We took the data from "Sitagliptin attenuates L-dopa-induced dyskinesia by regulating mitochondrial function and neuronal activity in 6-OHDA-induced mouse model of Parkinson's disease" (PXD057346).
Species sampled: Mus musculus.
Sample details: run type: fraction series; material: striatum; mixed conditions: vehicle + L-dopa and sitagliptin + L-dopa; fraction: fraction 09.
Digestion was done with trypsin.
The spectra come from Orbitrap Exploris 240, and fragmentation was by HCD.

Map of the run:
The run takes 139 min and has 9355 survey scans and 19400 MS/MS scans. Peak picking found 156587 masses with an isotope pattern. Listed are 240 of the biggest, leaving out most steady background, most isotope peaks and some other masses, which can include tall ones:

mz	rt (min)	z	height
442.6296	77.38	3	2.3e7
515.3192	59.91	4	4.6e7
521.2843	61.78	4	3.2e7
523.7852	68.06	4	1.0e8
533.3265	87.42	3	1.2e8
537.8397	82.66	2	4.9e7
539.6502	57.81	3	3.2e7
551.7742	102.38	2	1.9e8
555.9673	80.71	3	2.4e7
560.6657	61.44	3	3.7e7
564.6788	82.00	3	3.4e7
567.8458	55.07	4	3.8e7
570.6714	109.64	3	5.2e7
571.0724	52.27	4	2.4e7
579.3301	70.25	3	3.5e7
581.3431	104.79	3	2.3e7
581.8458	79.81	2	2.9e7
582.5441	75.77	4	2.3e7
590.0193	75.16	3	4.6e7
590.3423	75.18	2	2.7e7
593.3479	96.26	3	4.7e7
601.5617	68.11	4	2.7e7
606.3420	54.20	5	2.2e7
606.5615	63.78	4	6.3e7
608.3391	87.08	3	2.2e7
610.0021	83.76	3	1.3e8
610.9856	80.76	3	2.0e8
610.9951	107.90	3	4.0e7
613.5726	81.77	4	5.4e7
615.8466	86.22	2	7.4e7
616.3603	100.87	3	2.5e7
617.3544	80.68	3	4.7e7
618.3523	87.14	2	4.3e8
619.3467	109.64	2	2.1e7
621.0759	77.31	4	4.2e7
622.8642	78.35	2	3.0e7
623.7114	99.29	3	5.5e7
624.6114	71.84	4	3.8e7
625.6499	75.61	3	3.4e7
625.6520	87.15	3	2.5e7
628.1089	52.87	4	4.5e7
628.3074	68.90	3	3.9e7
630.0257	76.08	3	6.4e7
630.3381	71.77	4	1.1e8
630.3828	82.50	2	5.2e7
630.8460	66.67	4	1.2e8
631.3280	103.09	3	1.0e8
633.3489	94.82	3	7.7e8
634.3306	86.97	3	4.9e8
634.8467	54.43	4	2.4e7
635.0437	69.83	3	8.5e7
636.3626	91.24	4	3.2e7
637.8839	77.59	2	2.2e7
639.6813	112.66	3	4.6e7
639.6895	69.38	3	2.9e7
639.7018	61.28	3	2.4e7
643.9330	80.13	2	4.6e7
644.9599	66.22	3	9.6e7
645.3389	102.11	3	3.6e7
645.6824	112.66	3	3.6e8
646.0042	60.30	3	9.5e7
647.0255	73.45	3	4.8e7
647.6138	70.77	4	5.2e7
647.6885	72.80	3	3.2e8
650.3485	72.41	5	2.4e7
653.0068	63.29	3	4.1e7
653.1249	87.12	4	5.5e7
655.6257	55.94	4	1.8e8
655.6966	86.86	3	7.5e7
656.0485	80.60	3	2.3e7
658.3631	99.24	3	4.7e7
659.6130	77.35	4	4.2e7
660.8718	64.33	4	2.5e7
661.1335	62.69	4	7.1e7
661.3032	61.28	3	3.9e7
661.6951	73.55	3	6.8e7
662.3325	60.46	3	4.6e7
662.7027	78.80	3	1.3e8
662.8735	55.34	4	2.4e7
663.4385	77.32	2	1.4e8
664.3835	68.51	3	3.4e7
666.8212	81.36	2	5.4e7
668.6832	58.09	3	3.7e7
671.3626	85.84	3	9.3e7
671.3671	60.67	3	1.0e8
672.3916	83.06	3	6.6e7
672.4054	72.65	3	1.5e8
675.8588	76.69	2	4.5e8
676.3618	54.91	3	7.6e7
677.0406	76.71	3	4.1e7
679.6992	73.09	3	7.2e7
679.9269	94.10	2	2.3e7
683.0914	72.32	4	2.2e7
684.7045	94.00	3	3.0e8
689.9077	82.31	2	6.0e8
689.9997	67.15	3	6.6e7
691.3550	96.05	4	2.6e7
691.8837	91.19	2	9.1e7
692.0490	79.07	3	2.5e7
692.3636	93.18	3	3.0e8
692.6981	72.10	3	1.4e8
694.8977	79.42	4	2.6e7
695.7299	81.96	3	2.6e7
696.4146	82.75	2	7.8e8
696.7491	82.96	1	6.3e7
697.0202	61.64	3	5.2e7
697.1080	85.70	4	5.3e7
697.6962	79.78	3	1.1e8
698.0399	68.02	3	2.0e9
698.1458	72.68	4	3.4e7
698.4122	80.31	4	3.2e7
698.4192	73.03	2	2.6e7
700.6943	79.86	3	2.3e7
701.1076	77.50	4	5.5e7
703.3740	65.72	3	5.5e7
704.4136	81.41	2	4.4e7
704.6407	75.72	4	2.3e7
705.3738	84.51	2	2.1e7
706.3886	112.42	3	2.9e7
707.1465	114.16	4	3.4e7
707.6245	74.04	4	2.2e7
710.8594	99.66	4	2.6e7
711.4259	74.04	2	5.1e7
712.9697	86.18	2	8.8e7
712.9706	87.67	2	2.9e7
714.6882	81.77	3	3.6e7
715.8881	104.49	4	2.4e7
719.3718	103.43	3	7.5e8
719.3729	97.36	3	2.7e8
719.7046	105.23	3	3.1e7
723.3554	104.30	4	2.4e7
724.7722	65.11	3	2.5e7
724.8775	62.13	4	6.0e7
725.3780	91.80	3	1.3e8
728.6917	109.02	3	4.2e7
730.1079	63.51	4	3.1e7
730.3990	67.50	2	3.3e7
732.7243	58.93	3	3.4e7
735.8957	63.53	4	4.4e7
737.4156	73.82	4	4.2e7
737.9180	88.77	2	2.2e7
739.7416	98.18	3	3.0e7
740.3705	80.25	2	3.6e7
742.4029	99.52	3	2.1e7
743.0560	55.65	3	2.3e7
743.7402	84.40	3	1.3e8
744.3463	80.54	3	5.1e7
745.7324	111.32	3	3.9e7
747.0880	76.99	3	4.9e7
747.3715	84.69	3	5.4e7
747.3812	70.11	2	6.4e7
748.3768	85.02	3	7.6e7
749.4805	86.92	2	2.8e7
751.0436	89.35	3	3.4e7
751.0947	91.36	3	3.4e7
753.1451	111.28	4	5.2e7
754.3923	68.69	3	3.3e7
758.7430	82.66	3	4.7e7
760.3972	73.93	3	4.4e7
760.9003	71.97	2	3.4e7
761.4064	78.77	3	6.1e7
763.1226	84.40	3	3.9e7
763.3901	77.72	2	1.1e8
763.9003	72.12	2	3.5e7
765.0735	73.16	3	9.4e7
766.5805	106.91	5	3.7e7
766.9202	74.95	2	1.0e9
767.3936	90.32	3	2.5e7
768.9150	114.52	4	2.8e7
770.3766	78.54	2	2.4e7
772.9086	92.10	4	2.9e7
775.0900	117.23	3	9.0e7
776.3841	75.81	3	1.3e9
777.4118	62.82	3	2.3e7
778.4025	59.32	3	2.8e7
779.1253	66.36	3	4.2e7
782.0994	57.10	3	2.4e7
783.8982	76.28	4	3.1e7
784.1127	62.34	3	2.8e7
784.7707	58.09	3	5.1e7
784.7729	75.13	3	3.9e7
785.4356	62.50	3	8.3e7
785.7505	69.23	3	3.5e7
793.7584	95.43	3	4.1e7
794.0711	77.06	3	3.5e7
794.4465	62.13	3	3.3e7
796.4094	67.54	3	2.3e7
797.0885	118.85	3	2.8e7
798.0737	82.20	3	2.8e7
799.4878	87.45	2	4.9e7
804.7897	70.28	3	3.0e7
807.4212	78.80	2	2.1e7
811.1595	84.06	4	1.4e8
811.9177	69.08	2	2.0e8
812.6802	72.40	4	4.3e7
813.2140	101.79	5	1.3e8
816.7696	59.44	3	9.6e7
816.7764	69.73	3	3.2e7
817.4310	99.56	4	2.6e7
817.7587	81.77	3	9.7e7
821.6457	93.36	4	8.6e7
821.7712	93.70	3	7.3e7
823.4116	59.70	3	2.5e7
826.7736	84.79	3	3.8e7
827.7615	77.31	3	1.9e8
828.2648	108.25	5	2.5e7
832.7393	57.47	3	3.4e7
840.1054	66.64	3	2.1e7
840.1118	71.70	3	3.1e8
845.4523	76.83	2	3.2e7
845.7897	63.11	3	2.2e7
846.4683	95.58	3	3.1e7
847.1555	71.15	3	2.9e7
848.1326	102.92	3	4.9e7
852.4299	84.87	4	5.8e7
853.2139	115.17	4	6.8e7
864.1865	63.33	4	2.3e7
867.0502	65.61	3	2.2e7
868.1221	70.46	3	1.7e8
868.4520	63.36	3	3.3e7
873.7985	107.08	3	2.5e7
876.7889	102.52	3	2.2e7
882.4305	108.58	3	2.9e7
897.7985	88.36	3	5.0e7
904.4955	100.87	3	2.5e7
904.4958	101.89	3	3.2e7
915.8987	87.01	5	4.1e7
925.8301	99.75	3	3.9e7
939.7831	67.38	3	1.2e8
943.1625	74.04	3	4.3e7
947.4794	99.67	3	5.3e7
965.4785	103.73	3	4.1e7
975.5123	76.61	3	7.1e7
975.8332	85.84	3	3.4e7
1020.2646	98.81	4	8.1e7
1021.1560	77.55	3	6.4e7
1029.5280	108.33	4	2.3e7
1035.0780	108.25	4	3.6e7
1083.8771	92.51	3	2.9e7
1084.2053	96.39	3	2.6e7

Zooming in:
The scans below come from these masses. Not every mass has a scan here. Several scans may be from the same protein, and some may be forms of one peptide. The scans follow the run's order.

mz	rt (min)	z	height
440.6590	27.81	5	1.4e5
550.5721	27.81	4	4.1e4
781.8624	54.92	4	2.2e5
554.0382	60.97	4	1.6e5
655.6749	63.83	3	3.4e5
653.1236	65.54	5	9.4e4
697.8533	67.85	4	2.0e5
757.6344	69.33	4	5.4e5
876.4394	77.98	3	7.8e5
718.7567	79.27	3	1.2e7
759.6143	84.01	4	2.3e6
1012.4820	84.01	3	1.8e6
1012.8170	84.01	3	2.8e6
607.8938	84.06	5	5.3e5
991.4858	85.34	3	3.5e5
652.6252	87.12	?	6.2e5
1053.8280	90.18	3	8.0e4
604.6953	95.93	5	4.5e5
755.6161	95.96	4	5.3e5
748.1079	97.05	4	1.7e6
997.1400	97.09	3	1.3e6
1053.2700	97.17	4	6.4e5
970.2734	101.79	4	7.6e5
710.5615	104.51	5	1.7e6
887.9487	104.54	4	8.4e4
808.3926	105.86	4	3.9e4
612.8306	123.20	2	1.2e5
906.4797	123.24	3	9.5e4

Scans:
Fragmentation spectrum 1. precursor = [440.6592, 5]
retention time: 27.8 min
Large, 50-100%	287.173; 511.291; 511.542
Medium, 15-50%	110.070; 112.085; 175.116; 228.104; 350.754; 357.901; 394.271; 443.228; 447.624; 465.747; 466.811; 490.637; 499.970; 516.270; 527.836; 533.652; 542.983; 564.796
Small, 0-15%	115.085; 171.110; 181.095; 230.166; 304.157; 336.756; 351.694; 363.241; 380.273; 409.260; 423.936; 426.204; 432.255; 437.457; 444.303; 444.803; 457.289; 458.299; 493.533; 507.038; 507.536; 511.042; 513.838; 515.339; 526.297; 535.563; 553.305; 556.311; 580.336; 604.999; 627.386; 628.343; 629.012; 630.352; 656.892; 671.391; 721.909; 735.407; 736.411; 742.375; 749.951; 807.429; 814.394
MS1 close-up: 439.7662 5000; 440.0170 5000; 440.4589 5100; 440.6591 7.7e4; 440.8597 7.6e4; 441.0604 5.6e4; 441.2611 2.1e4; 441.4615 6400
Call: [+229.1629]-K[+229.1629]LSQRPTVEELRER
Estimated confidence: 99%
From: Phosphatase and actin regulator 1 (Phactr1, Q2M3X8)
Explained peaks: immonium R-NH3 (112.09); y1 (175.12); tag ion (230.17); y4^2 (287.17); y2 (304.16); b2^2 (350.75); y5^2 (351.69); b5^3 (357.90); b3^2 (394.27); b7^3 (423.94); y3-NH3 (443.23); b4^2 (458.30); y7^2 (465.75); b9^3 (499.97); y8^2 (516.27); b5-NH3^2 (527.84); b10^3 (542.98); y4-NH3 (556.31); y9^2 (564.80); y6-NH3 (814.39)

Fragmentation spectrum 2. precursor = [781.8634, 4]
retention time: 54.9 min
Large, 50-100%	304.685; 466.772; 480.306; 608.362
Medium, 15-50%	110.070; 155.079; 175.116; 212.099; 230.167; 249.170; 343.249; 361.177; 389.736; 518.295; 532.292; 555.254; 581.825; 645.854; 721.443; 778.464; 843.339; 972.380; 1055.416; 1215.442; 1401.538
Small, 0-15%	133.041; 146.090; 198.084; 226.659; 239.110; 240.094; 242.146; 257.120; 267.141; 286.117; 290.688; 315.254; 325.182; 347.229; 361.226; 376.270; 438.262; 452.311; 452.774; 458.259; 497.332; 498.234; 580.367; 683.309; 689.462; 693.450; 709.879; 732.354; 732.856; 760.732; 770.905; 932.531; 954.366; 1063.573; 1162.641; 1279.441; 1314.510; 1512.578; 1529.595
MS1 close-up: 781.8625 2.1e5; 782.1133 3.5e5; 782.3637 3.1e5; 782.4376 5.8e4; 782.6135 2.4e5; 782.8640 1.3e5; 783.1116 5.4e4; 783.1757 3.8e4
Call: [+229.1629]-IHQIGPGMVQQIQSVC[+57.0215]M[+15.9949]EC[+57.0215]QGHGER
Estimated confidence: 99%
From: DnaJ homolog subfamily A member 1 (Dnaja1, P63037)
Explained peaks: immonium H (110.07); immonium C(cam) (133.04); int GP (155.08); y1 (175.12); int GPG (212.10); tag ion (230.17); int QI (242.15); int QQ (257.12); int PGM (286.12); b3^2 (304.69); a1 (315.25); int IGPG (325.18); b1 (343.25); y3 (361.18); b4^2 (361.23); b5^2 (389.74); b6^2 (438.26); a2 (452.31); b7-NH3^2 (458.26); b7^2 (466.77); b2 (480.31); y4 (498.23); b8^2 (532.29); y5 (555.25); a3 (580.37); b9^2 (581.83); b3 (608.36); b10^2 (645.85); y6 (683.31); a4 (693.45); b11^2 (709.88); b4 (721.44); b5 (778.46); y7 (843.34); b7 (932.53); y8-H2O (954.37); y8 (972.38); y9-CH4SO (1055.42); b8 (1063.57); b9 (1162.64); y10-CH4SO (1215.44); y10 (1279.44); y11-CH4SO (1314.51); y12-CH4SO (1401.54); y13-CH4SO (1529.60)

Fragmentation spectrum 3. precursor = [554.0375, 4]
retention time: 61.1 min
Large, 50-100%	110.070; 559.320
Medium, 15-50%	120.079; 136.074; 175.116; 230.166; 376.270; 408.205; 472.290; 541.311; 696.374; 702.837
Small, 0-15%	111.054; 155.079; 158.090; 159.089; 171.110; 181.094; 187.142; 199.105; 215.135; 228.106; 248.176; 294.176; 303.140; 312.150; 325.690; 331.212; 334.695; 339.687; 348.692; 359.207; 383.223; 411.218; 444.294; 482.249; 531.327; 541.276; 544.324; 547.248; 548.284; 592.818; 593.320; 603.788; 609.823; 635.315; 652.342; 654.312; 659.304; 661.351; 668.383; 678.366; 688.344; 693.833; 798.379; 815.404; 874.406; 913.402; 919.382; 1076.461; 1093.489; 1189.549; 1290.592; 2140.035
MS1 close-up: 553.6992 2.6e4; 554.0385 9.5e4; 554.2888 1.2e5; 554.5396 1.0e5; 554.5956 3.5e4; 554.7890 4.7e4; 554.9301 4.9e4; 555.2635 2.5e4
Call: [+229.1629]-ELSHLPTLYDYSAYRR
Estimated confidence: 99%
From: Complement component C7 (C7, D3YXF5)
Explained peaks: immonium H (110.07); immonium Y (136.07); y1-NH3 (158.09); int PT-CO (171.11); y1 (175.12); int PT-H2O (181.09); int TL-CO (187.14); int PT (199.11); int TL (215.14); tag ion (230.17); a1 (331.21); b4-H2O^2 (339.69); b4^2 (348.69); b1 (359.21); y6^2 (408.21); a2 (444.29); b2 (472.29); a3 (531.33); b3-H2O (541.31); y8^2 (547.25); y4-NH3 (548.28); b3 (559.32); y9^2 (603.79); y5-NH3 (635.32); y5 (652.34); y10^2 (654.31); a4 (668.38); b4-H2O (678.37); y11-H2O^2 (693.83); b4 (696.37); y11^2 (702.84); y6-NH3 (798.38); y6 (815.40); y7-NH3 (913.40); y8-NH3 (1076.46); y8 (1093.49); y9-NH3 (1189.55); y10-NH3 (1290.59)

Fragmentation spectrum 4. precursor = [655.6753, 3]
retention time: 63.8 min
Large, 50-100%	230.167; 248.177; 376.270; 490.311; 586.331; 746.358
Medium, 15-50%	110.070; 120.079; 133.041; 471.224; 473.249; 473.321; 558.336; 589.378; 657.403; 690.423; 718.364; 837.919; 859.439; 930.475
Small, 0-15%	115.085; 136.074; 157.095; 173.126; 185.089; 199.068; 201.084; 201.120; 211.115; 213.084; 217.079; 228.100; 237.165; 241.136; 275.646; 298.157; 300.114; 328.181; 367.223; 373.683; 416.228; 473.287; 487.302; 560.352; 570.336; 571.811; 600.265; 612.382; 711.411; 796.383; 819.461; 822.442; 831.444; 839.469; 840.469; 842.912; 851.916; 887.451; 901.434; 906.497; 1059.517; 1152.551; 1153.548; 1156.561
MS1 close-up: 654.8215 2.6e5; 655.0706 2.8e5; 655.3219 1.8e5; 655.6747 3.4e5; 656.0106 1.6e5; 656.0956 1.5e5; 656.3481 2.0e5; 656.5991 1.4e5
Call: [+229.1629]-ADGLC[+57.0215]LAESETVNK[+229.1629]
Estimated confidence: 99%
From: Ankyrin repeat and LEM domain-containing protein 2 (Ankle2, Q6P1H6)
Explained peaks: immonium C(cam) (133.04); tag ion (230.17); y1 (376.27); b2 (416.23); b3 (473.25); y2-NH3 (473.29); y2 (490.31); a4 (558.34); b4 (586.33); y3 (589.38); y4 (690.42); a5 (718.36); b5 (746.36); y5 (819.46); a6 (831.44); b6 (859.44); y6 (906.50); b7 (930.48); b8 (1059.52)

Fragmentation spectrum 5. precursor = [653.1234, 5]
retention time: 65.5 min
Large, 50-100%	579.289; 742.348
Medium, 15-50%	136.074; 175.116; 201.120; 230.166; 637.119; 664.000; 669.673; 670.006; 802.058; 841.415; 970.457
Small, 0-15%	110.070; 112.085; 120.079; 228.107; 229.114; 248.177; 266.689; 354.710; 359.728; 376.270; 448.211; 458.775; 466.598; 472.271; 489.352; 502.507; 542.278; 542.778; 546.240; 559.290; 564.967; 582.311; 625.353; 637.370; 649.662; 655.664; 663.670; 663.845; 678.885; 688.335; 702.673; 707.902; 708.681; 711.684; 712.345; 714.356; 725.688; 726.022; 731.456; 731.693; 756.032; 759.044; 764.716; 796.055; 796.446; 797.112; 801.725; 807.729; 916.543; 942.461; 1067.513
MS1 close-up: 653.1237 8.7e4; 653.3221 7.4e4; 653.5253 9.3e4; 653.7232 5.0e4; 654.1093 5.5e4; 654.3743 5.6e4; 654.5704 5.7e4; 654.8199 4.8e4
Call: [+229.1629]-FSDYVEVADAQDYDRRADK[+229.1629]PWTR
Estimated confidence: 99%
From: Phosphatase and actin regulator 1 (Phactr1, Q2M3X8)
Explained peaks: immonium R-NH3 (112.09); immonium F (120.08); immonium Y (136.07); y1 (175.12); int VE-CO (201.12); int VE (229.11); tag ion (230.17); y5^2 (458.78); y9^3 (472.27); y4 (559.29); y11^3 (564.97); b3 (579.29); y14^3 (669.67); y14^3 iso1 (670.01); y9^2 (707.90); a4 (714.36); y16^3 (731.69); b4 (742.35); y17^3 (764.72); y18^3 (807.73); b5 (841.42); y5 (916.54); a6 (942.46); b6 (970.46)

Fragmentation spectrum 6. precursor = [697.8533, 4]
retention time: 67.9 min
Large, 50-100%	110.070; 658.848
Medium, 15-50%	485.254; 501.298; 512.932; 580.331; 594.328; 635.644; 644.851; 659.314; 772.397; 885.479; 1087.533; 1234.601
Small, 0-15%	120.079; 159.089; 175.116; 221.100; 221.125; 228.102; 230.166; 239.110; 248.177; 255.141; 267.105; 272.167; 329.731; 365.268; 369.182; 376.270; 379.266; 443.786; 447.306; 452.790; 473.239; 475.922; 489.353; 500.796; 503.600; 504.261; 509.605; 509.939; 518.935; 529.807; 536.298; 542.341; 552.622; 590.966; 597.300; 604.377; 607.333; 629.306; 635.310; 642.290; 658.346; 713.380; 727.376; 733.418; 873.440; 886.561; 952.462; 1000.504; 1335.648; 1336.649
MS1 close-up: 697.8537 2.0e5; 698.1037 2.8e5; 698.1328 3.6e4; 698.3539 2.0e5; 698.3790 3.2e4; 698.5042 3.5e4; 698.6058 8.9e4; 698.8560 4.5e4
Call: [+229.1629]-K[+229.1629]AVEN[+0.9840]GEEHTFSDLIWSNPR
Estimated confidence: 99%
From: Ankyrin repeat and LEM domain-containing protein 2 (Ankle2, Q6P1H6)
Explained peaks: immonium H (110.07); immonium F (120.08); immonium W (159.09); y1 (175.12); int HT-H2O (221.10); tag ion (230.17); int HT (239.11); y2-NH3 (255.14); int EH (267.11); y2 (272.17); b2^2 (329.73); y3-NH3 (369.18); b3^2 (379.27); b4^2 (443.79); y4 (473.24); b9^3 (485.25); b5^2 (501.30); b10^3 (518.94); b6^2 (529.81); b7^2 (594.33); b13^3 (635.31); b13^3 iso1 (635.64); y5-NH3 (642.29); b8^2 (658.85); y5 (659.31); b9^2 (727.38); y6 (772.40); y7 (885.48); b4 (886.56); b13^2 (952.46); y8 (1000.50); y9 (1087.53); y10 (1234.60); y11 (1335.65); y11 iso1 (1336.65)

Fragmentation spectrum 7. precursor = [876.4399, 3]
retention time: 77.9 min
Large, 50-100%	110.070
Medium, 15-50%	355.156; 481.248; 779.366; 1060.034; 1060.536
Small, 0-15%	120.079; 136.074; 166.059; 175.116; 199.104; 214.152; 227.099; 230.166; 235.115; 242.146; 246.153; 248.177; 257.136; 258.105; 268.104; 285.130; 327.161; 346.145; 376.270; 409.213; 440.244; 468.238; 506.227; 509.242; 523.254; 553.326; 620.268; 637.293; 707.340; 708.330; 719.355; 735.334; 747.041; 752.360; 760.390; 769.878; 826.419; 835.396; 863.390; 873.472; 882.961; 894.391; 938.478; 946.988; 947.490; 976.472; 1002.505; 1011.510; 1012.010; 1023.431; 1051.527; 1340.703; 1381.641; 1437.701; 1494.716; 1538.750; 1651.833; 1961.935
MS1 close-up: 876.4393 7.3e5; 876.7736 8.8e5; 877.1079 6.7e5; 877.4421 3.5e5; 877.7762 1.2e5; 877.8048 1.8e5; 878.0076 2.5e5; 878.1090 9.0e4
Call: none found

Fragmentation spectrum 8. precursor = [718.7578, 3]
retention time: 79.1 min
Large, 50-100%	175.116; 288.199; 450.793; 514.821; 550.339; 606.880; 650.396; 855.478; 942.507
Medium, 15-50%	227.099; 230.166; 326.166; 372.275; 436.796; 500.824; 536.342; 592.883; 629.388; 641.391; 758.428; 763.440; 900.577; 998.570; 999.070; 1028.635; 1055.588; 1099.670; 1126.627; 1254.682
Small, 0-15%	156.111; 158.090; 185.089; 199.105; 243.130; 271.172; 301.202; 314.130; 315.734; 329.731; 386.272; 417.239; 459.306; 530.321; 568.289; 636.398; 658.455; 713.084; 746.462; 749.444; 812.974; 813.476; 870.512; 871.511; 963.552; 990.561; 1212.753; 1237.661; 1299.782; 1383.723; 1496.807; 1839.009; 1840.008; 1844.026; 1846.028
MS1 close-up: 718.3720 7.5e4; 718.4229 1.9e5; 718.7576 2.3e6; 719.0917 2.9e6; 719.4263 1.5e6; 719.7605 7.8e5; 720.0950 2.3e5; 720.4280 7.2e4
Call: [+229.1629]-AK[+229.1629]LEQALSPEVLELR
Estimated confidence: 99%
From: BolA-like protein 1 (Bola1, Q9D8S9)
Explained peaks: y1-NH3 (158.09); y1 (175.12); int SP (185.09); int PE-CO (199.11); int PE (227.10); tag ion (230.17); int LE (243.13); y2-NH3 (271.17); y2 (288.20); b1 (301.20); int SPE (314.13); int PEV (326.17); b2^2 (329.73); b3^2 (386.27); y3 (417.24); b4^2 (450.79); b5^2 (514.82); y4 (530.32); b6^2 (550.34); int PEVLE (568.29); b7^2 (606.88); y5 (629.39); b8-H2O^2 (641.39); b8^2 (650.40); b2 (658.46); precursor-NH3^3 (713.08); y6 (758.43); b10^2 (763.44); b11^2 (812.97); b11^2 iso1 (813.48); y7 (855.48); b4 (900.58); y8 (942.51); b5 (1028.64); y9 (1055.59); b6 (1099.67); y10 (1126.63); b7 (1212.75); y11-NH3 (1237.66); y11 (1254.68); b8 (1299.78); y12 (1383.72); y13 (1496.81)

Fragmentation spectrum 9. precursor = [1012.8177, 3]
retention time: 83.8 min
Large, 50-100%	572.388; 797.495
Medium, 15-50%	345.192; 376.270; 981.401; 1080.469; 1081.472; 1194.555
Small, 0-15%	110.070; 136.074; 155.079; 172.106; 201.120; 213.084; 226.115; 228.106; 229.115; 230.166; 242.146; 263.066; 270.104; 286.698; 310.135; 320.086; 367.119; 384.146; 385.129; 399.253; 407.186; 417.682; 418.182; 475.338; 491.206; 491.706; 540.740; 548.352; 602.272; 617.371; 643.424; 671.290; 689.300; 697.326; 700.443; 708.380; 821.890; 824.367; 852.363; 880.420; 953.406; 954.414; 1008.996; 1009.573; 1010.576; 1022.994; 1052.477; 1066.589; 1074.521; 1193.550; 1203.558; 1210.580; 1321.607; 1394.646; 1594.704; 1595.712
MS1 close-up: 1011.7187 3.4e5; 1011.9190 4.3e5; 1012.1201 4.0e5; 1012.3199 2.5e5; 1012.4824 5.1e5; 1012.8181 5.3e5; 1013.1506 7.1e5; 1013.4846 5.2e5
Call: [+229.1629]-DPC[+57.0215]SYEVLQASDIM[+15.9949]DGPDPGAPVK[+229.1629] as its M+1 isotope
Estimated confidence: 99%
From: Phosphatase and actin regulator 1 (Phactr1, Q2M3X8)
Explained peaks: immonium Y (136.07); int GP (155.08); int EV-CO (201.12); int PD (213.08); int PGA (226.12); int EV (229.12); tag ion (230.17); int LQ (242.15); int M[+15.9949]D (263.07); int DGP (270.10); y3^2 (286.70); int PDP (310.14); int M[+15.9949]DG (320.09); b1 (345.19); y1 (376.27); int DGPD (385.13); y6^2 (399.25); y2 (475.34); y3 (572.39); b3 (602.27); y4 (643.42); b4-H2O (671.29); b4 (689.30); y5 (700.44); y6 (797.50); a5 (824.37); b5 (852.36); a6 (953.41); a6 iso1 (954.41); b6 (981.40); y8 (1009.57); y8 iso1 (1010.58); a7 (1052.48); y9 (1066.59); b7 (1080.47); b7 iso1 (1081.47); b8 (1193.55); b8 iso1 (1194.56); b9 (1321.61); b12 (1594.70); b12 iso1 (1595.71)

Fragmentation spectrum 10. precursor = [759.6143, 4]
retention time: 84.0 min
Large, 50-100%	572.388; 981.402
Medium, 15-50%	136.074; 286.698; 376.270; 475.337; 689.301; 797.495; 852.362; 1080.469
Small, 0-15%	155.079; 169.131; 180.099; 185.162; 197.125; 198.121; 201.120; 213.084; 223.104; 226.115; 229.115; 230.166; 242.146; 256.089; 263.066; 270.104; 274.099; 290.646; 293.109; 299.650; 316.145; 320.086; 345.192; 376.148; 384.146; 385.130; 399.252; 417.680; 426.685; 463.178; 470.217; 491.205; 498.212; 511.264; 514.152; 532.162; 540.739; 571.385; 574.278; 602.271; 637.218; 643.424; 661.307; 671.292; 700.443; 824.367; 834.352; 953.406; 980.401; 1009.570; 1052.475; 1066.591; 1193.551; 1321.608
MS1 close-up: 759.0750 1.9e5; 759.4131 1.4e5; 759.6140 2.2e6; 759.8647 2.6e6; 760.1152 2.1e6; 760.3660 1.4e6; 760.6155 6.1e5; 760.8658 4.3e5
Call: [+229.1629]-DPC[+57.0215]SYEVLQASDIM[+15.9949]DGPDPGAPVK[+229.1629]
Estimated confidence: 99%
From: Phosphatase and actin regulator 1 (Phactr1, Q2M3X8)
Explained peaks: immonium Y (136.07); int GP (155.08); int PV-CO (169.13); int PV (197.13); int EV-CO (201.12); int PD (213.08); int PGA (226.12); int EV (229.12); tag ion (230.17); int LQ (242.15); int ASD-H2O (256.09); int M[+15.9949]D (263.07); int DGP (270.10); int ASD (274.10); y3^2 (286.70); int YE (293.11); int SDI (316.15); int M[+15.9949]DG (320.09); b1 (345.19); int DIM[+15.9949] (376.15); y1 (376.27); int DGPD (385.13); y6^2 (399.25); int SDIM[+15.9949] (463.18); y2 (475.34); y3 (572.39); a3 (574.28); b3 (602.27); int PC[+57.0215]SYE (637.22); y4 (643.42); a4 (661.31); b4-H2O (671.29); b4 (689.30); y5 (700.44); y6 (797.50); a5 (824.37); b5-H2O (834.35); b5 (852.36); a6 (953.41); b6 (981.40); y8 (1009.57); a7 (1052.48); y9 (1066.59); b7 (1080.47); b8 (1193.55); b9 (1321.61)

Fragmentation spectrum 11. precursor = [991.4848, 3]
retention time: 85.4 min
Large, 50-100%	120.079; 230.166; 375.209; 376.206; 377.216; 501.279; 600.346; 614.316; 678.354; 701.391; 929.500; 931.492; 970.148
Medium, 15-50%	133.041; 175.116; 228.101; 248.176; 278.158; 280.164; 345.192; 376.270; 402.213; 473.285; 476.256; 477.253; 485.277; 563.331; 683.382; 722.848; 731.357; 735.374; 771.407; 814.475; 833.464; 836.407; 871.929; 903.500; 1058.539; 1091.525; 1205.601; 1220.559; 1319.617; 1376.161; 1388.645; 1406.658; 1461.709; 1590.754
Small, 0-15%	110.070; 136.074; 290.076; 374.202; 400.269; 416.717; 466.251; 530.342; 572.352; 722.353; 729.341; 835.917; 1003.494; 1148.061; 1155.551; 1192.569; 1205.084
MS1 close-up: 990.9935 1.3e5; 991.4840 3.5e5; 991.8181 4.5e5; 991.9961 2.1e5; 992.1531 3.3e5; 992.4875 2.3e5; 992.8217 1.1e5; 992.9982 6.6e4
Call: [+229.1629]-DGVVTIDEFIESC[+57.0215]QK[+229.1629]DENIM[+15.9949]R
Estimated confidence: 99%
From: Kv channel-interacting protein 4 (Kcnip4, Q6PHZ8)
Explained peaks: immonium F (120.08); immonium C(cam) (133.04); y1 (175.12); tag ion (230.17); b1 (345.19); b2 (402.21); a3 (473.29); y4-CH4SO (485.28); b3 (501.28); a4 (572.35); b4 (600.35); y5-CH4SO (614.32); b5-H2O (683.38); b5 (701.39); y6-CH4SO (729.34); b6 (814.48); b7 (929.50); precursor-CH4SO^3 (970.15); b8 (1058.54); b16^2 (1148.06); b9 (1205.60); y10-CH4SO (1461.71); y11-CH4SO (1590.75)

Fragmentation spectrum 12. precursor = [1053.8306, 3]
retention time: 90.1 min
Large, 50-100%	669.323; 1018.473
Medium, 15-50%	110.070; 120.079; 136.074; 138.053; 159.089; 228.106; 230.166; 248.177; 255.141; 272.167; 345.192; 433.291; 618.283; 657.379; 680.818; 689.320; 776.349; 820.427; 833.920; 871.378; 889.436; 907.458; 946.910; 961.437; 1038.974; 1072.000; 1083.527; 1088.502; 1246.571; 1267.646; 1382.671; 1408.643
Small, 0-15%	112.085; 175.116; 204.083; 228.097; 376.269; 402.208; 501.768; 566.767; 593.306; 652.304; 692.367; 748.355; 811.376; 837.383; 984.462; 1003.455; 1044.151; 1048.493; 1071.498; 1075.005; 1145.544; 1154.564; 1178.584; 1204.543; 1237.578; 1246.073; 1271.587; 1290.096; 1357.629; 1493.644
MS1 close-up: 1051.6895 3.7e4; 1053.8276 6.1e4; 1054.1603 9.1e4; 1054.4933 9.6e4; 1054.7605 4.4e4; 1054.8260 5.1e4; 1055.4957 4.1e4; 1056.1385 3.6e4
Call: [+229.1629]-DGSEASLEWSSDRQDIAVISDSYFPR
Estimated confidence: 99%
From: Laminin subunit gamma-1 (Lamc1, P02468)
Explained peaks: immonium R-NH3 (112.09); immonium F (120.08); immonium Y (136.07); immonium W (159.09); y1 (175.12); tag ion (230.17); y2-NH3 (255.14); y2 (272.17); b1 (345.19); y3-NH3 (402.21); b4 (618.28); y5-NH3 (652.30); y5 (669.32); b5 (689.32); a6 (748.36); b6 (776.35); y14^2 (833.92); y7 (871.38); b7 (889.44); b15^2 (946.91); y8 (984.46); b16^2 (1003.46); b8 (1018.47); b17^2 (1038.97); y18^2 (1071.50); y18^2 iso1 (1072.00); y9 (1083.53); b18^2 (1088.50); y10 (1154.56); b9 (1204.54); b21^2 (1246.07); b21^2 iso1 (1246.57); y11 (1267.65); y22^2 (1271.59); y12 (1382.67); b12 (1493.64)

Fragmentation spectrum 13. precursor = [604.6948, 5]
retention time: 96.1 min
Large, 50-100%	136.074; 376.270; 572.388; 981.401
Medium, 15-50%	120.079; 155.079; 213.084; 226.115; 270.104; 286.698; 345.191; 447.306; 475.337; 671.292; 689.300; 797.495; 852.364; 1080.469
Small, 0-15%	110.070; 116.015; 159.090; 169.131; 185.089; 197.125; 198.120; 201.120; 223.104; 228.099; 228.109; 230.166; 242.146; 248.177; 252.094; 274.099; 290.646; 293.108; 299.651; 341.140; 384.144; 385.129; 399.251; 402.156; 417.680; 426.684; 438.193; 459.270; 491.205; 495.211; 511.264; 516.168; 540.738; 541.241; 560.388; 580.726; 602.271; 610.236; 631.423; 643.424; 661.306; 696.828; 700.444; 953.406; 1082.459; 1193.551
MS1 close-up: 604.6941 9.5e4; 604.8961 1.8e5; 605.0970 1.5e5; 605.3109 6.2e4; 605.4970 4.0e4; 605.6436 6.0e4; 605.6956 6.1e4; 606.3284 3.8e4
Compared with scan 10, the neutral mass is about 15.99 Da lighter. The peaks in common include that scan's y1, y2, y3, y3^2, y4, y5, y6 and y6^2.
Call: [+229.1629]-DPC[+57.0215]SYEVLQASDIMDGPDPGAPVK[+229.1629]
Estimated confidence: 99%
From: Phosphatase and actin regulator 1 (Phactr1, Q2M3X8)
Explained peaks: immonium Y (136.07); int GP (155.08); int PV-CO (169.13); int PD-CO (185.09); int PV (197.13); int PD (213.08); int PGA (226.12); tag ion (230.17); int LQ (242.15); int DGP (270.10); int ASD (274.10); y3^2 (286.70); int YE (293.11); int DPGA (341.14); b1 (345.19); y1 (376.27); int DGPD (385.13); y6^2 (399.25); int QASD (402.16); int PDPGA (438.19); y2 (475.34); y3 (572.39); b3 (602.27); y4 (643.42); a4 (661.31); b4-H2O (671.29); b4 (689.30); y5 (700.44); y6 (797.50); b5 (852.36); a6 (953.41); b6 (981.40); b7 (1080.47); b8 (1193.55)

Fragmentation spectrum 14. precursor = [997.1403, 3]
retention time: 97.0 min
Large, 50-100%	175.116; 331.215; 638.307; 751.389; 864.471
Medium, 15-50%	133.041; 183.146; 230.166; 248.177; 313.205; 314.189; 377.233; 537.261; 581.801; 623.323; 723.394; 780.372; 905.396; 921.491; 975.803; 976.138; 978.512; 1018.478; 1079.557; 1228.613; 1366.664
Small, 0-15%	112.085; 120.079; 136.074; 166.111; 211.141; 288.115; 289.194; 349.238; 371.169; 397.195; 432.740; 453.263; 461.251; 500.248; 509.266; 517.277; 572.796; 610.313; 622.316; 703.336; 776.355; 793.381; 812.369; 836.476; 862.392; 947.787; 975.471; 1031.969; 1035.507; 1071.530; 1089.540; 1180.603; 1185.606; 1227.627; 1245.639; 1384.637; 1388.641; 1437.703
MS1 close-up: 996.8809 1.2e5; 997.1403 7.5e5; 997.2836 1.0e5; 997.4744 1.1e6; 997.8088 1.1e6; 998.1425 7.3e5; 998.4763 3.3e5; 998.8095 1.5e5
Call: [+229.1629]-FC[+57.0215]TLLGGTTADAM[+15.9949]C[+57.0215]PILEFEADRR
Estimated confidence: 99%
From: V-type proton ATPase subunit d 1 (Atp6v0d1, P51863)
Explained peaks: immonium R-NH3 (112.09); immonium F (120.08); immonium C(cam) (133.04); y2^2 (166.11); y1 (175.12); int PI-CO (183.15); int PI (211.14); tag ion (230.17); int TAD (288.12); y2-H2O (313.21); y2-NH3 (314.19); y2 (331.22); a1 (349.24); int C[+57.0215]PI (371.17); b1 (377.23); y6^2 (397.20); int PILE (453.26); y4-NH3 (500.25); a2 (509.27); y4 (517.28); b2 (537.26); a3 (610.31); y10^2 (623.32); b3 (638.31); y11^2 (703.34); a4 (723.39); b4 (751.39); y6-NH3 (776.36); y13-CH4SO^2 (780.37); y6 (793.38); y13^2 (812.37); a5 (836.48); b5 (864.47); y7-NH3 (905.40); b6 (921.49); precursor-CH4SO^3 (975.80); precursor-CH4SO^3 iso1 (976.14); b7 (978.51); y8-NH3 (1018.48); y8 (1035.51); b8 (1079.56); b9 (1180.60); y10-H2O (1227.63); y10-NH3 (1228.61); y10 (1245.64); b11 (1366.66); y11-NH3 (1388.64); b12 (1437.70)

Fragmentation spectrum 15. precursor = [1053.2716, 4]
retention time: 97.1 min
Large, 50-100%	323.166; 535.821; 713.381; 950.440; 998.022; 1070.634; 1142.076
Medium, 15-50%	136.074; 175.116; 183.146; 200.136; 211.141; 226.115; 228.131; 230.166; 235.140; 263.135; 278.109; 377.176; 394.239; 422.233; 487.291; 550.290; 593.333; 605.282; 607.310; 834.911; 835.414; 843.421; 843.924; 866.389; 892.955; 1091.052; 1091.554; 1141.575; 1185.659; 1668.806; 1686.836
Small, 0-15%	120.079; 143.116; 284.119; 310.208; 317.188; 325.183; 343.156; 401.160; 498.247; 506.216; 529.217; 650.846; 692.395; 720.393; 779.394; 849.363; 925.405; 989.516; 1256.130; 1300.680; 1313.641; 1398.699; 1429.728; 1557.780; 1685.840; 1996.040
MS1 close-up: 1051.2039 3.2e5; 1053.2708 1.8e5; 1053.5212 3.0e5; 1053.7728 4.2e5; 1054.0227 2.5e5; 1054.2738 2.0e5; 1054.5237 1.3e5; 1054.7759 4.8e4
Call: VYNLDFNPPQVQGIDDITGEPLVQQEDDK[+229.1629]PEAVAAR
Estimated confidence: 99%
From: Adenylate kinase 4, mitochondrial (Ak4, Q9WUR9)
Explained peaks: immonium F (120.08); immonium Y (136.07); y1 (175.12); int PL-CO (183.15); int NL-CO (200.14); int PL (211.14); int PQ (226.12); int NL (228.13); tag ion (230.17); a2 (235.14); b2 (263.14); int YN (278.11); int GEP (284.12); int PLV (310.21); y3 (317.19); int PPQ (323.17); int PQV (325.18); int NLD (343.16); b3 (377.18); int GIDD (401.16); int PPQV (422.23); y5 (487.29); int YNLD (506.22); y8^2 (535.82); int PPQVQ (550.29); y9^2 (593.33); b5 (605.28); int PPQVQG (607.31); y10^2 (650.85); y7 (713.38); y12^2 (779.39); y13-NH3^2 (834.91); y13-NH3^2 iso1 (835.41); y13^2 (843.42); y13^2 iso1 (843.92); b7-NH3 (849.36); b7 (866.39); y14^2 (892.96); y16-NH3^2 (989.52); y16^2 (998.02); y8 (1070.63); y18^2 (1091.05); y18^2 iso1 (1091.55); y19^2 (1141.58); y19^2 iso1 (1142.08); y9 (1185.66); y10 (1300.68); y11 (1429.73); y12 (1557.78); y13-NH3 (1668.81); y13 (1685.84); y13 iso1 (1686.84)

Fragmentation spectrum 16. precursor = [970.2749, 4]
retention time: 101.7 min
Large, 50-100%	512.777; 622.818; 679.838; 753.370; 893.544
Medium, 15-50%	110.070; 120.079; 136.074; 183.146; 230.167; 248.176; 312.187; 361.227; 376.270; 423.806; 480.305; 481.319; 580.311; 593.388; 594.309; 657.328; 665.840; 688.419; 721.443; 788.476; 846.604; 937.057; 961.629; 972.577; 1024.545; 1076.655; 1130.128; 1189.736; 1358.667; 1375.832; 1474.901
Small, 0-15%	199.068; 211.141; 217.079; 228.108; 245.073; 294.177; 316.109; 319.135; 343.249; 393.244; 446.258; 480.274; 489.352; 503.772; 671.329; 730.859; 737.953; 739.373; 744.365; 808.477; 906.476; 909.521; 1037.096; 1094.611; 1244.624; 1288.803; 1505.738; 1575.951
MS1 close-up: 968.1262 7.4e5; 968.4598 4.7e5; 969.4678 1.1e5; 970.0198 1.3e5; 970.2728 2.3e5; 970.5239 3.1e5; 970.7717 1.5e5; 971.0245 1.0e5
Call: [+229.1629]-LHLQSTDYGNFLAN[+0.9840]EASPLTVSVIDDK[+229.1629]LK[+229.1629] as its M+1 isotope
Estimated confidence: 90%
From: V-type proton ATPase subunit d 1 (Atp6v0d1, P51863)
Explained peaks: immonium H (110.07); immonium F (120.08); immonium Y (136.07); int PL-CO (183.15); int TD-H2O (199.07); int PL (211.14); int TD (217.08); tag ion (230.17); int N[+0.9840]E (245.07); int PLT-H2O (294.18); int PLT (312.19); int AN[+0.9840]E (316.11); int GNF (319.14); b1 (343.25); b4^2 (361.23); y1 (376.27); y3^2 (423.81); b6-H2O^2 (446.26); b2 (480.31); y4^2 (481.32); y2 (489.35); b7-H2O^2 (503.77); b7^2 (512.78); b3 (593.39); b8^2 (594.31); b9^2 (622.82); b10-NH3^2 (671.33); b10^2 (679.84); y8^2 (688.42); b4 (721.44); y9^2 (737.95); b11-H2O^2 (744.37); b11^2 (753.37); y10^2 (788.48); b5 (808.48); y3 (846.60); y12^2 (893.54); b6 (909.52); y13^2 (937.06); y4 (961.63); y14^2 (972.58); b7 (1024.55); y15^2 (1037.10); y5 (1076.66); y16^2 (1094.61); y17^2 (1130.13); y6 (1189.74); b9 (1244.62); y7 (1288.80); b10 (1358.67); y8 (1375.83); y9 (1474.90); b11 (1505.74); y10 (1575.95)

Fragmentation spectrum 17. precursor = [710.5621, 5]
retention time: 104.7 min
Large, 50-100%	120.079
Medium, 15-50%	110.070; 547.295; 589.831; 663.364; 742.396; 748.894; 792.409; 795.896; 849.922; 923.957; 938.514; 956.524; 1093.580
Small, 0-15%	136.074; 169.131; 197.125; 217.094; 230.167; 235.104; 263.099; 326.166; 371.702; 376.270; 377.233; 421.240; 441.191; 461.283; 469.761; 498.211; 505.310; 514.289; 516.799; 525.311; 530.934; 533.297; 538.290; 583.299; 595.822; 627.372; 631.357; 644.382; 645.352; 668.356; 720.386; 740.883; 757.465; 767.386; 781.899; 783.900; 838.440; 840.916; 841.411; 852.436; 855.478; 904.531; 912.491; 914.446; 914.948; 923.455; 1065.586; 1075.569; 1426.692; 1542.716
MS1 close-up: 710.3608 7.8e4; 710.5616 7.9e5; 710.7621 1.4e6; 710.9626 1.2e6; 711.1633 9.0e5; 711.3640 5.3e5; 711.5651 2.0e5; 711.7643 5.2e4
Call: [+229.1629]-FHLDLTHPVEDGIFDSGNFEQFLREK[+229.1629]
Estimated confidence: 99%
From: Ribosomal protein eL22-like 1 (Rpl22l1, Q9D7S7)
Explained peaks: immonium H (110.07); immonium F (120.08); int PV-CO (169.13); int PV (197.13); tag ion (230.17); int FD-CO (235.10); int FD (263.10); int PVE (326.17); b4^2 (371.70); y1 (376.27); b1 (377.23); int PVED (441.19); y5^2 (461.28); b6-H2O^2 (469.76); int PVEDG (498.21); y2 (505.31); b2 (514.29); y6-NH3^2 (516.80); y6^2 (525.31); b12^3 (530.93); b7-H2O^2 (538.29); b7^2 (547.30); y7^2 (589.83); b8^2 (595.82); b3 (627.37); y3-NH3 (644.38); b9^2 (645.35); y8^2 (663.36); y9^2 (720.39); b4 (742.40); y10^2 (748.89); y4-NH3 (757.47); b11^2 (767.39); y11-NH3^2 (783.90); y11^2 (792.41); b12^2 (795.90); y12-H2O^2 (840.92); y12-NH3^2 (841.41); y12^2 (849.92); b13^2 (852.44); b5 (855.48); y5-NH3 (904.53); y13-H2O^2 (914.45); y13-NH3^2 (914.95); y13^2 (923.46); y13^2 iso1 (923.96); b6-H2O (938.51); b6 (956.52); a7 (1065.59); b7-H2O (1075.57); b7 (1093.58)

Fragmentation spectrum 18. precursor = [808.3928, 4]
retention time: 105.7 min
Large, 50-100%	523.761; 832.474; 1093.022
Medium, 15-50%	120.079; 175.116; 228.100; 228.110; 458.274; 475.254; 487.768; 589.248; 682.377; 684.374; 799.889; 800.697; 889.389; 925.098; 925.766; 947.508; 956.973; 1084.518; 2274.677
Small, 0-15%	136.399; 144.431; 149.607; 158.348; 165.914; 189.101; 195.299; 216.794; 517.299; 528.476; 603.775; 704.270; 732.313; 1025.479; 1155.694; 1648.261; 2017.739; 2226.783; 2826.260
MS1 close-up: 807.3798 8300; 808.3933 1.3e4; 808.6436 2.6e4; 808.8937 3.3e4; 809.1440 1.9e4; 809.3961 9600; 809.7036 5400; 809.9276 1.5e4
Call: [+229.1629]-LDSRTEN[+0.9840]C[+57.0215]LSSC[+57.0215]VDRFIDTTLAITGR
Estimated confidence: 90%
From: Mitochondrial import inner membrane translocase subunit Tim8 B (Timm8b, P62077)
Explained peaks: immonium F (120.08); y1 (175.12); b2 (458.27); y5 (517.30); b7^2 (523.76); b8^2 (603.78); y12^2 (682.38); b4-NH3 (684.37); y8 (832.47); y24^3 (925.10); y9 (947.51); y19-NH3^2 (1084.52); y19^2 (1093.02)

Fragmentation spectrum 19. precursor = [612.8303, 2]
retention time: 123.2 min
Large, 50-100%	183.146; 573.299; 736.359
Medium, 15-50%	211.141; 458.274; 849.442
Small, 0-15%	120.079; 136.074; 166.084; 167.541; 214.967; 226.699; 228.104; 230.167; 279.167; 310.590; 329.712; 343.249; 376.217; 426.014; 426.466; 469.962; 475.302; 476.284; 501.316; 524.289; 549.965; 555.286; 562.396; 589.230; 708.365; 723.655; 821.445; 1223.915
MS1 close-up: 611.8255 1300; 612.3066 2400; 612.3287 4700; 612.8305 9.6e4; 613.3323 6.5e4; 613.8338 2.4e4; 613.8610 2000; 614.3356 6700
Call: [+229.1629]-IDN[+0.9840]YIPIF
Estimated confidence: 99%
From: V-type proton ATPase subunit d 1 (Atp6v0d1, P51863)
Explained peaks: immonium F (120.08); immonium Y (136.07); y1 (166.08); int IP-CO (183.15); int IP (211.14); tag ion (230.17); y2 (279.17); b1 (343.25); y3 (376.22); b2 (458.27); b3-H2O (555.29); b3 (573.30); a4 (708.37); b4 (736.36); a5 (821.45); b5 (849.44)

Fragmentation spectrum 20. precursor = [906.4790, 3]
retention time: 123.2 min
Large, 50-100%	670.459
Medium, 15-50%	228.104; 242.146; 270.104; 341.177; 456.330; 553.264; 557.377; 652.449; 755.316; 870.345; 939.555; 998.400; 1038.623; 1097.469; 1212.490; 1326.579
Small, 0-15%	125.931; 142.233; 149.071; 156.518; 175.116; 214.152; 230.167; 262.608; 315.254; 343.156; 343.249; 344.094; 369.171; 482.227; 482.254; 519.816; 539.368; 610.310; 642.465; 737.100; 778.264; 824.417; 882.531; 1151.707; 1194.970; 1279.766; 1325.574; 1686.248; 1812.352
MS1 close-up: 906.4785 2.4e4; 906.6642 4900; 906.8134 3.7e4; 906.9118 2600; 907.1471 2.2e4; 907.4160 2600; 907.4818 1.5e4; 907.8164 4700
Call: [+229.1629]-LITLPN[+0.9840]GVLQILDVQDSDAGSYR
Estimated confidence: 95%
From: Immunoglobulin superfamily DCC subclass member 4 (Igdcc4, Q9EQS9)
Explained peaks: y1 (175.12); int LQ-CO (214.15); tag ion (230.17); int LQ (242.15); int PN[+0.9840]G (270.10); a1 (315.25); int DVQ (343.16); b1 (343.25); int PN[+0.9840]GV (369.17); b2 (456.33); y4 (482.23); int PN[+0.9840]GVL (482.25); b3-H2O (539.37); y5 (553.26); b3 (557.38); int PN[+0.9840]GVLQ (610.31); a4 (642.47); b4-H2O (652.45); b4 (670.46); y7 (755.32); y8 (870.35); b6 (882.53); b7 (939.56); y9 (998.40); b8 (1038.62); y10 (1097.47); b9 (1151.71); y11 (1212.49); b10 (1279.77); y12 (1325.57); y12 iso1 (1326.58)

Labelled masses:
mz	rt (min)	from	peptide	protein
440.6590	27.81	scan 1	[+229.1629]-K[+229.1629]LSQRPTVEELRER	Phactr1
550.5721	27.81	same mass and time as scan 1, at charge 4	[+229.1629]-K[+229.1629]LSQRPTVEELRER	Phactr1
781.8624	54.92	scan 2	[+229.1629]-IHQIGPGMVQQIQSVC[+57.0215]M[+15.9949]EC[+57.0215]QGHGER	Dnaja1
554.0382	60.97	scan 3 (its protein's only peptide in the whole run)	[+229.1629]-ELSHLPTLYDYSAYRR	C7 (rests on one peptide)
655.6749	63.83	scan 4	[+229.1629]-ADGLC[+57.0215]LAESETVNK[+229.1629]	Ankle2
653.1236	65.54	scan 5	[+229.1629]-FSDYVEVADAQDYDRRADK[+229.1629]PWTR	Phactr1
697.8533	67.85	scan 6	[+229.1629]-K[+229.1629]AVEN[+0.9840]GEEHTFSDLIWSNPR	Ankle2
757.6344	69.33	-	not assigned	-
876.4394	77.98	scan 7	not assigned	-
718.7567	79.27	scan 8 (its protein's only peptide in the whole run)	[+229.1629]-AK[+229.1629]LEQALSPEVLELR	Bola1 (rests on one peptide)
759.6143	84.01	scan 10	[+229.1629]-DPC[+57.0215]SYEVLQASDIM[+15.9949]DGPDPGAPVK[+229.1629]	Phactr1
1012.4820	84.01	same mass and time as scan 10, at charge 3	[+229.1629]-DPC[+57.0215]SYEVLQASDIM[+15.9949]DGPDPGAPVK[+229.1629]	Phactr1
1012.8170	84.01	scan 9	[+229.1629]-DPC[+57.0215]SYEVLQASDIM[+15.9949]DGPDPGAPVK[+229.1629] as its M+1 isotope	Phactr1
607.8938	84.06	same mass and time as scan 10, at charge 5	[+229.1629]-DPC[+57.0215]SYEVLQASDIM[+15.9949]DGPDPGAPVK[+229.1629]	Phactr1
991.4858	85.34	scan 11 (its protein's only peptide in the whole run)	[+229.1629]-DGVVTIDEFIESC[+57.0215]QK[+229.1629]DENIM[+15.9949]R	Kcnip4 (rests on one peptide)
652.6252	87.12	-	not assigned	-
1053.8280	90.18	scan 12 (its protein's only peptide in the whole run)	[+229.1629]-DGSEASLEWSSDRQDIAVISDSYFPR	Lamc1 (rests on one peptide)
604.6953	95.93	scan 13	[+229.1629]-DPC[+57.0215]SYEVLQASDIMDGPDPGAPVK[+229.1629]	Phactr1
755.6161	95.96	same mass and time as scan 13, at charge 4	[+229.1629]-DPC[+57.0215]SYEVLQASDIMDGPDPGAPVK[+229.1629]	Phactr1
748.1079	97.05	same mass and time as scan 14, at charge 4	[+229.1629]-FC[+57.0215]TLLGGTTADAM[+15.9949]C[+57.0215]PILEFEADRR	Atp6v0d1
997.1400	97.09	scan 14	[+229.1629]-FC[+57.0215]TLLGGTTADAM[+15.9949]C[+57.0215]PILEFEADRR	Atp6v0d1
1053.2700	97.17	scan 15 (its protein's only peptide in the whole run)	VYNLDFNPPQVQGIDDITGEPLVQQEDDK[+229.1629]PEAVAAR	Ak4 (rests on one peptide)
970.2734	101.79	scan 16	[+229.1629]-LHLQSTDYGNFLAN[+0.9840]EASPLTVSVIDDK[+229.1629]LK[+229.1629] as its M+1 isotope	Atp6v0d1
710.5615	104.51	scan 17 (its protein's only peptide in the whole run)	[+229.1629]-FHLDLTHPVEDGIFDSGNFEQFLREK[+229.1629]	Rpl22l1 (rests on one peptide)
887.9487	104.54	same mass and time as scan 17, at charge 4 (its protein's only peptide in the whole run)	[+229.1629]-FHLDLTHPVEDGIFDSGNFEQFLREK[+229.1629]	Rpl22l1 (rests on one peptide)
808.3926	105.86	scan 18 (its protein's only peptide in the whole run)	[+229.1629]-LDSRTEN[+0.9840]C[+57.0215]LSSC[+57.0215]VDRFIDTTLAITGR	Timm8b (rests on one peptide)
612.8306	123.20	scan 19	[+229.1629]-IDN[+0.9840]YIPIF	Atp6v0d1
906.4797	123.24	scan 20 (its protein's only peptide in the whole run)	[+229.1629]-LITLPN[+0.9840]GVLQILDVQDSDAGSYR	Igdcc4 (rests on one peptide)

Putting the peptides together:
- Scans 1, 5, 9, 10 and 13: 3 peptides of Phosphatase and actin regulator 1 (Phactr1, Q2M3X8). These scans cover residues 205-228, 503-516 and 522-544 of its 580 residues.
- Scans 4 and 6: 2 peptides of Ankyrin repeat and LEM domain-containing protein 2 (Ankle2, Q6P1H6). These scans cover residues 290-303 and 323-342 of its 964 residues.
- Scans 14, 16 and 19: 3 peptides of V-type proton ATPase subunit d 1 (Atp6v0d1, P51863). These scans cover residues 47-75, 196-219 and 344-351 of its 351 residues.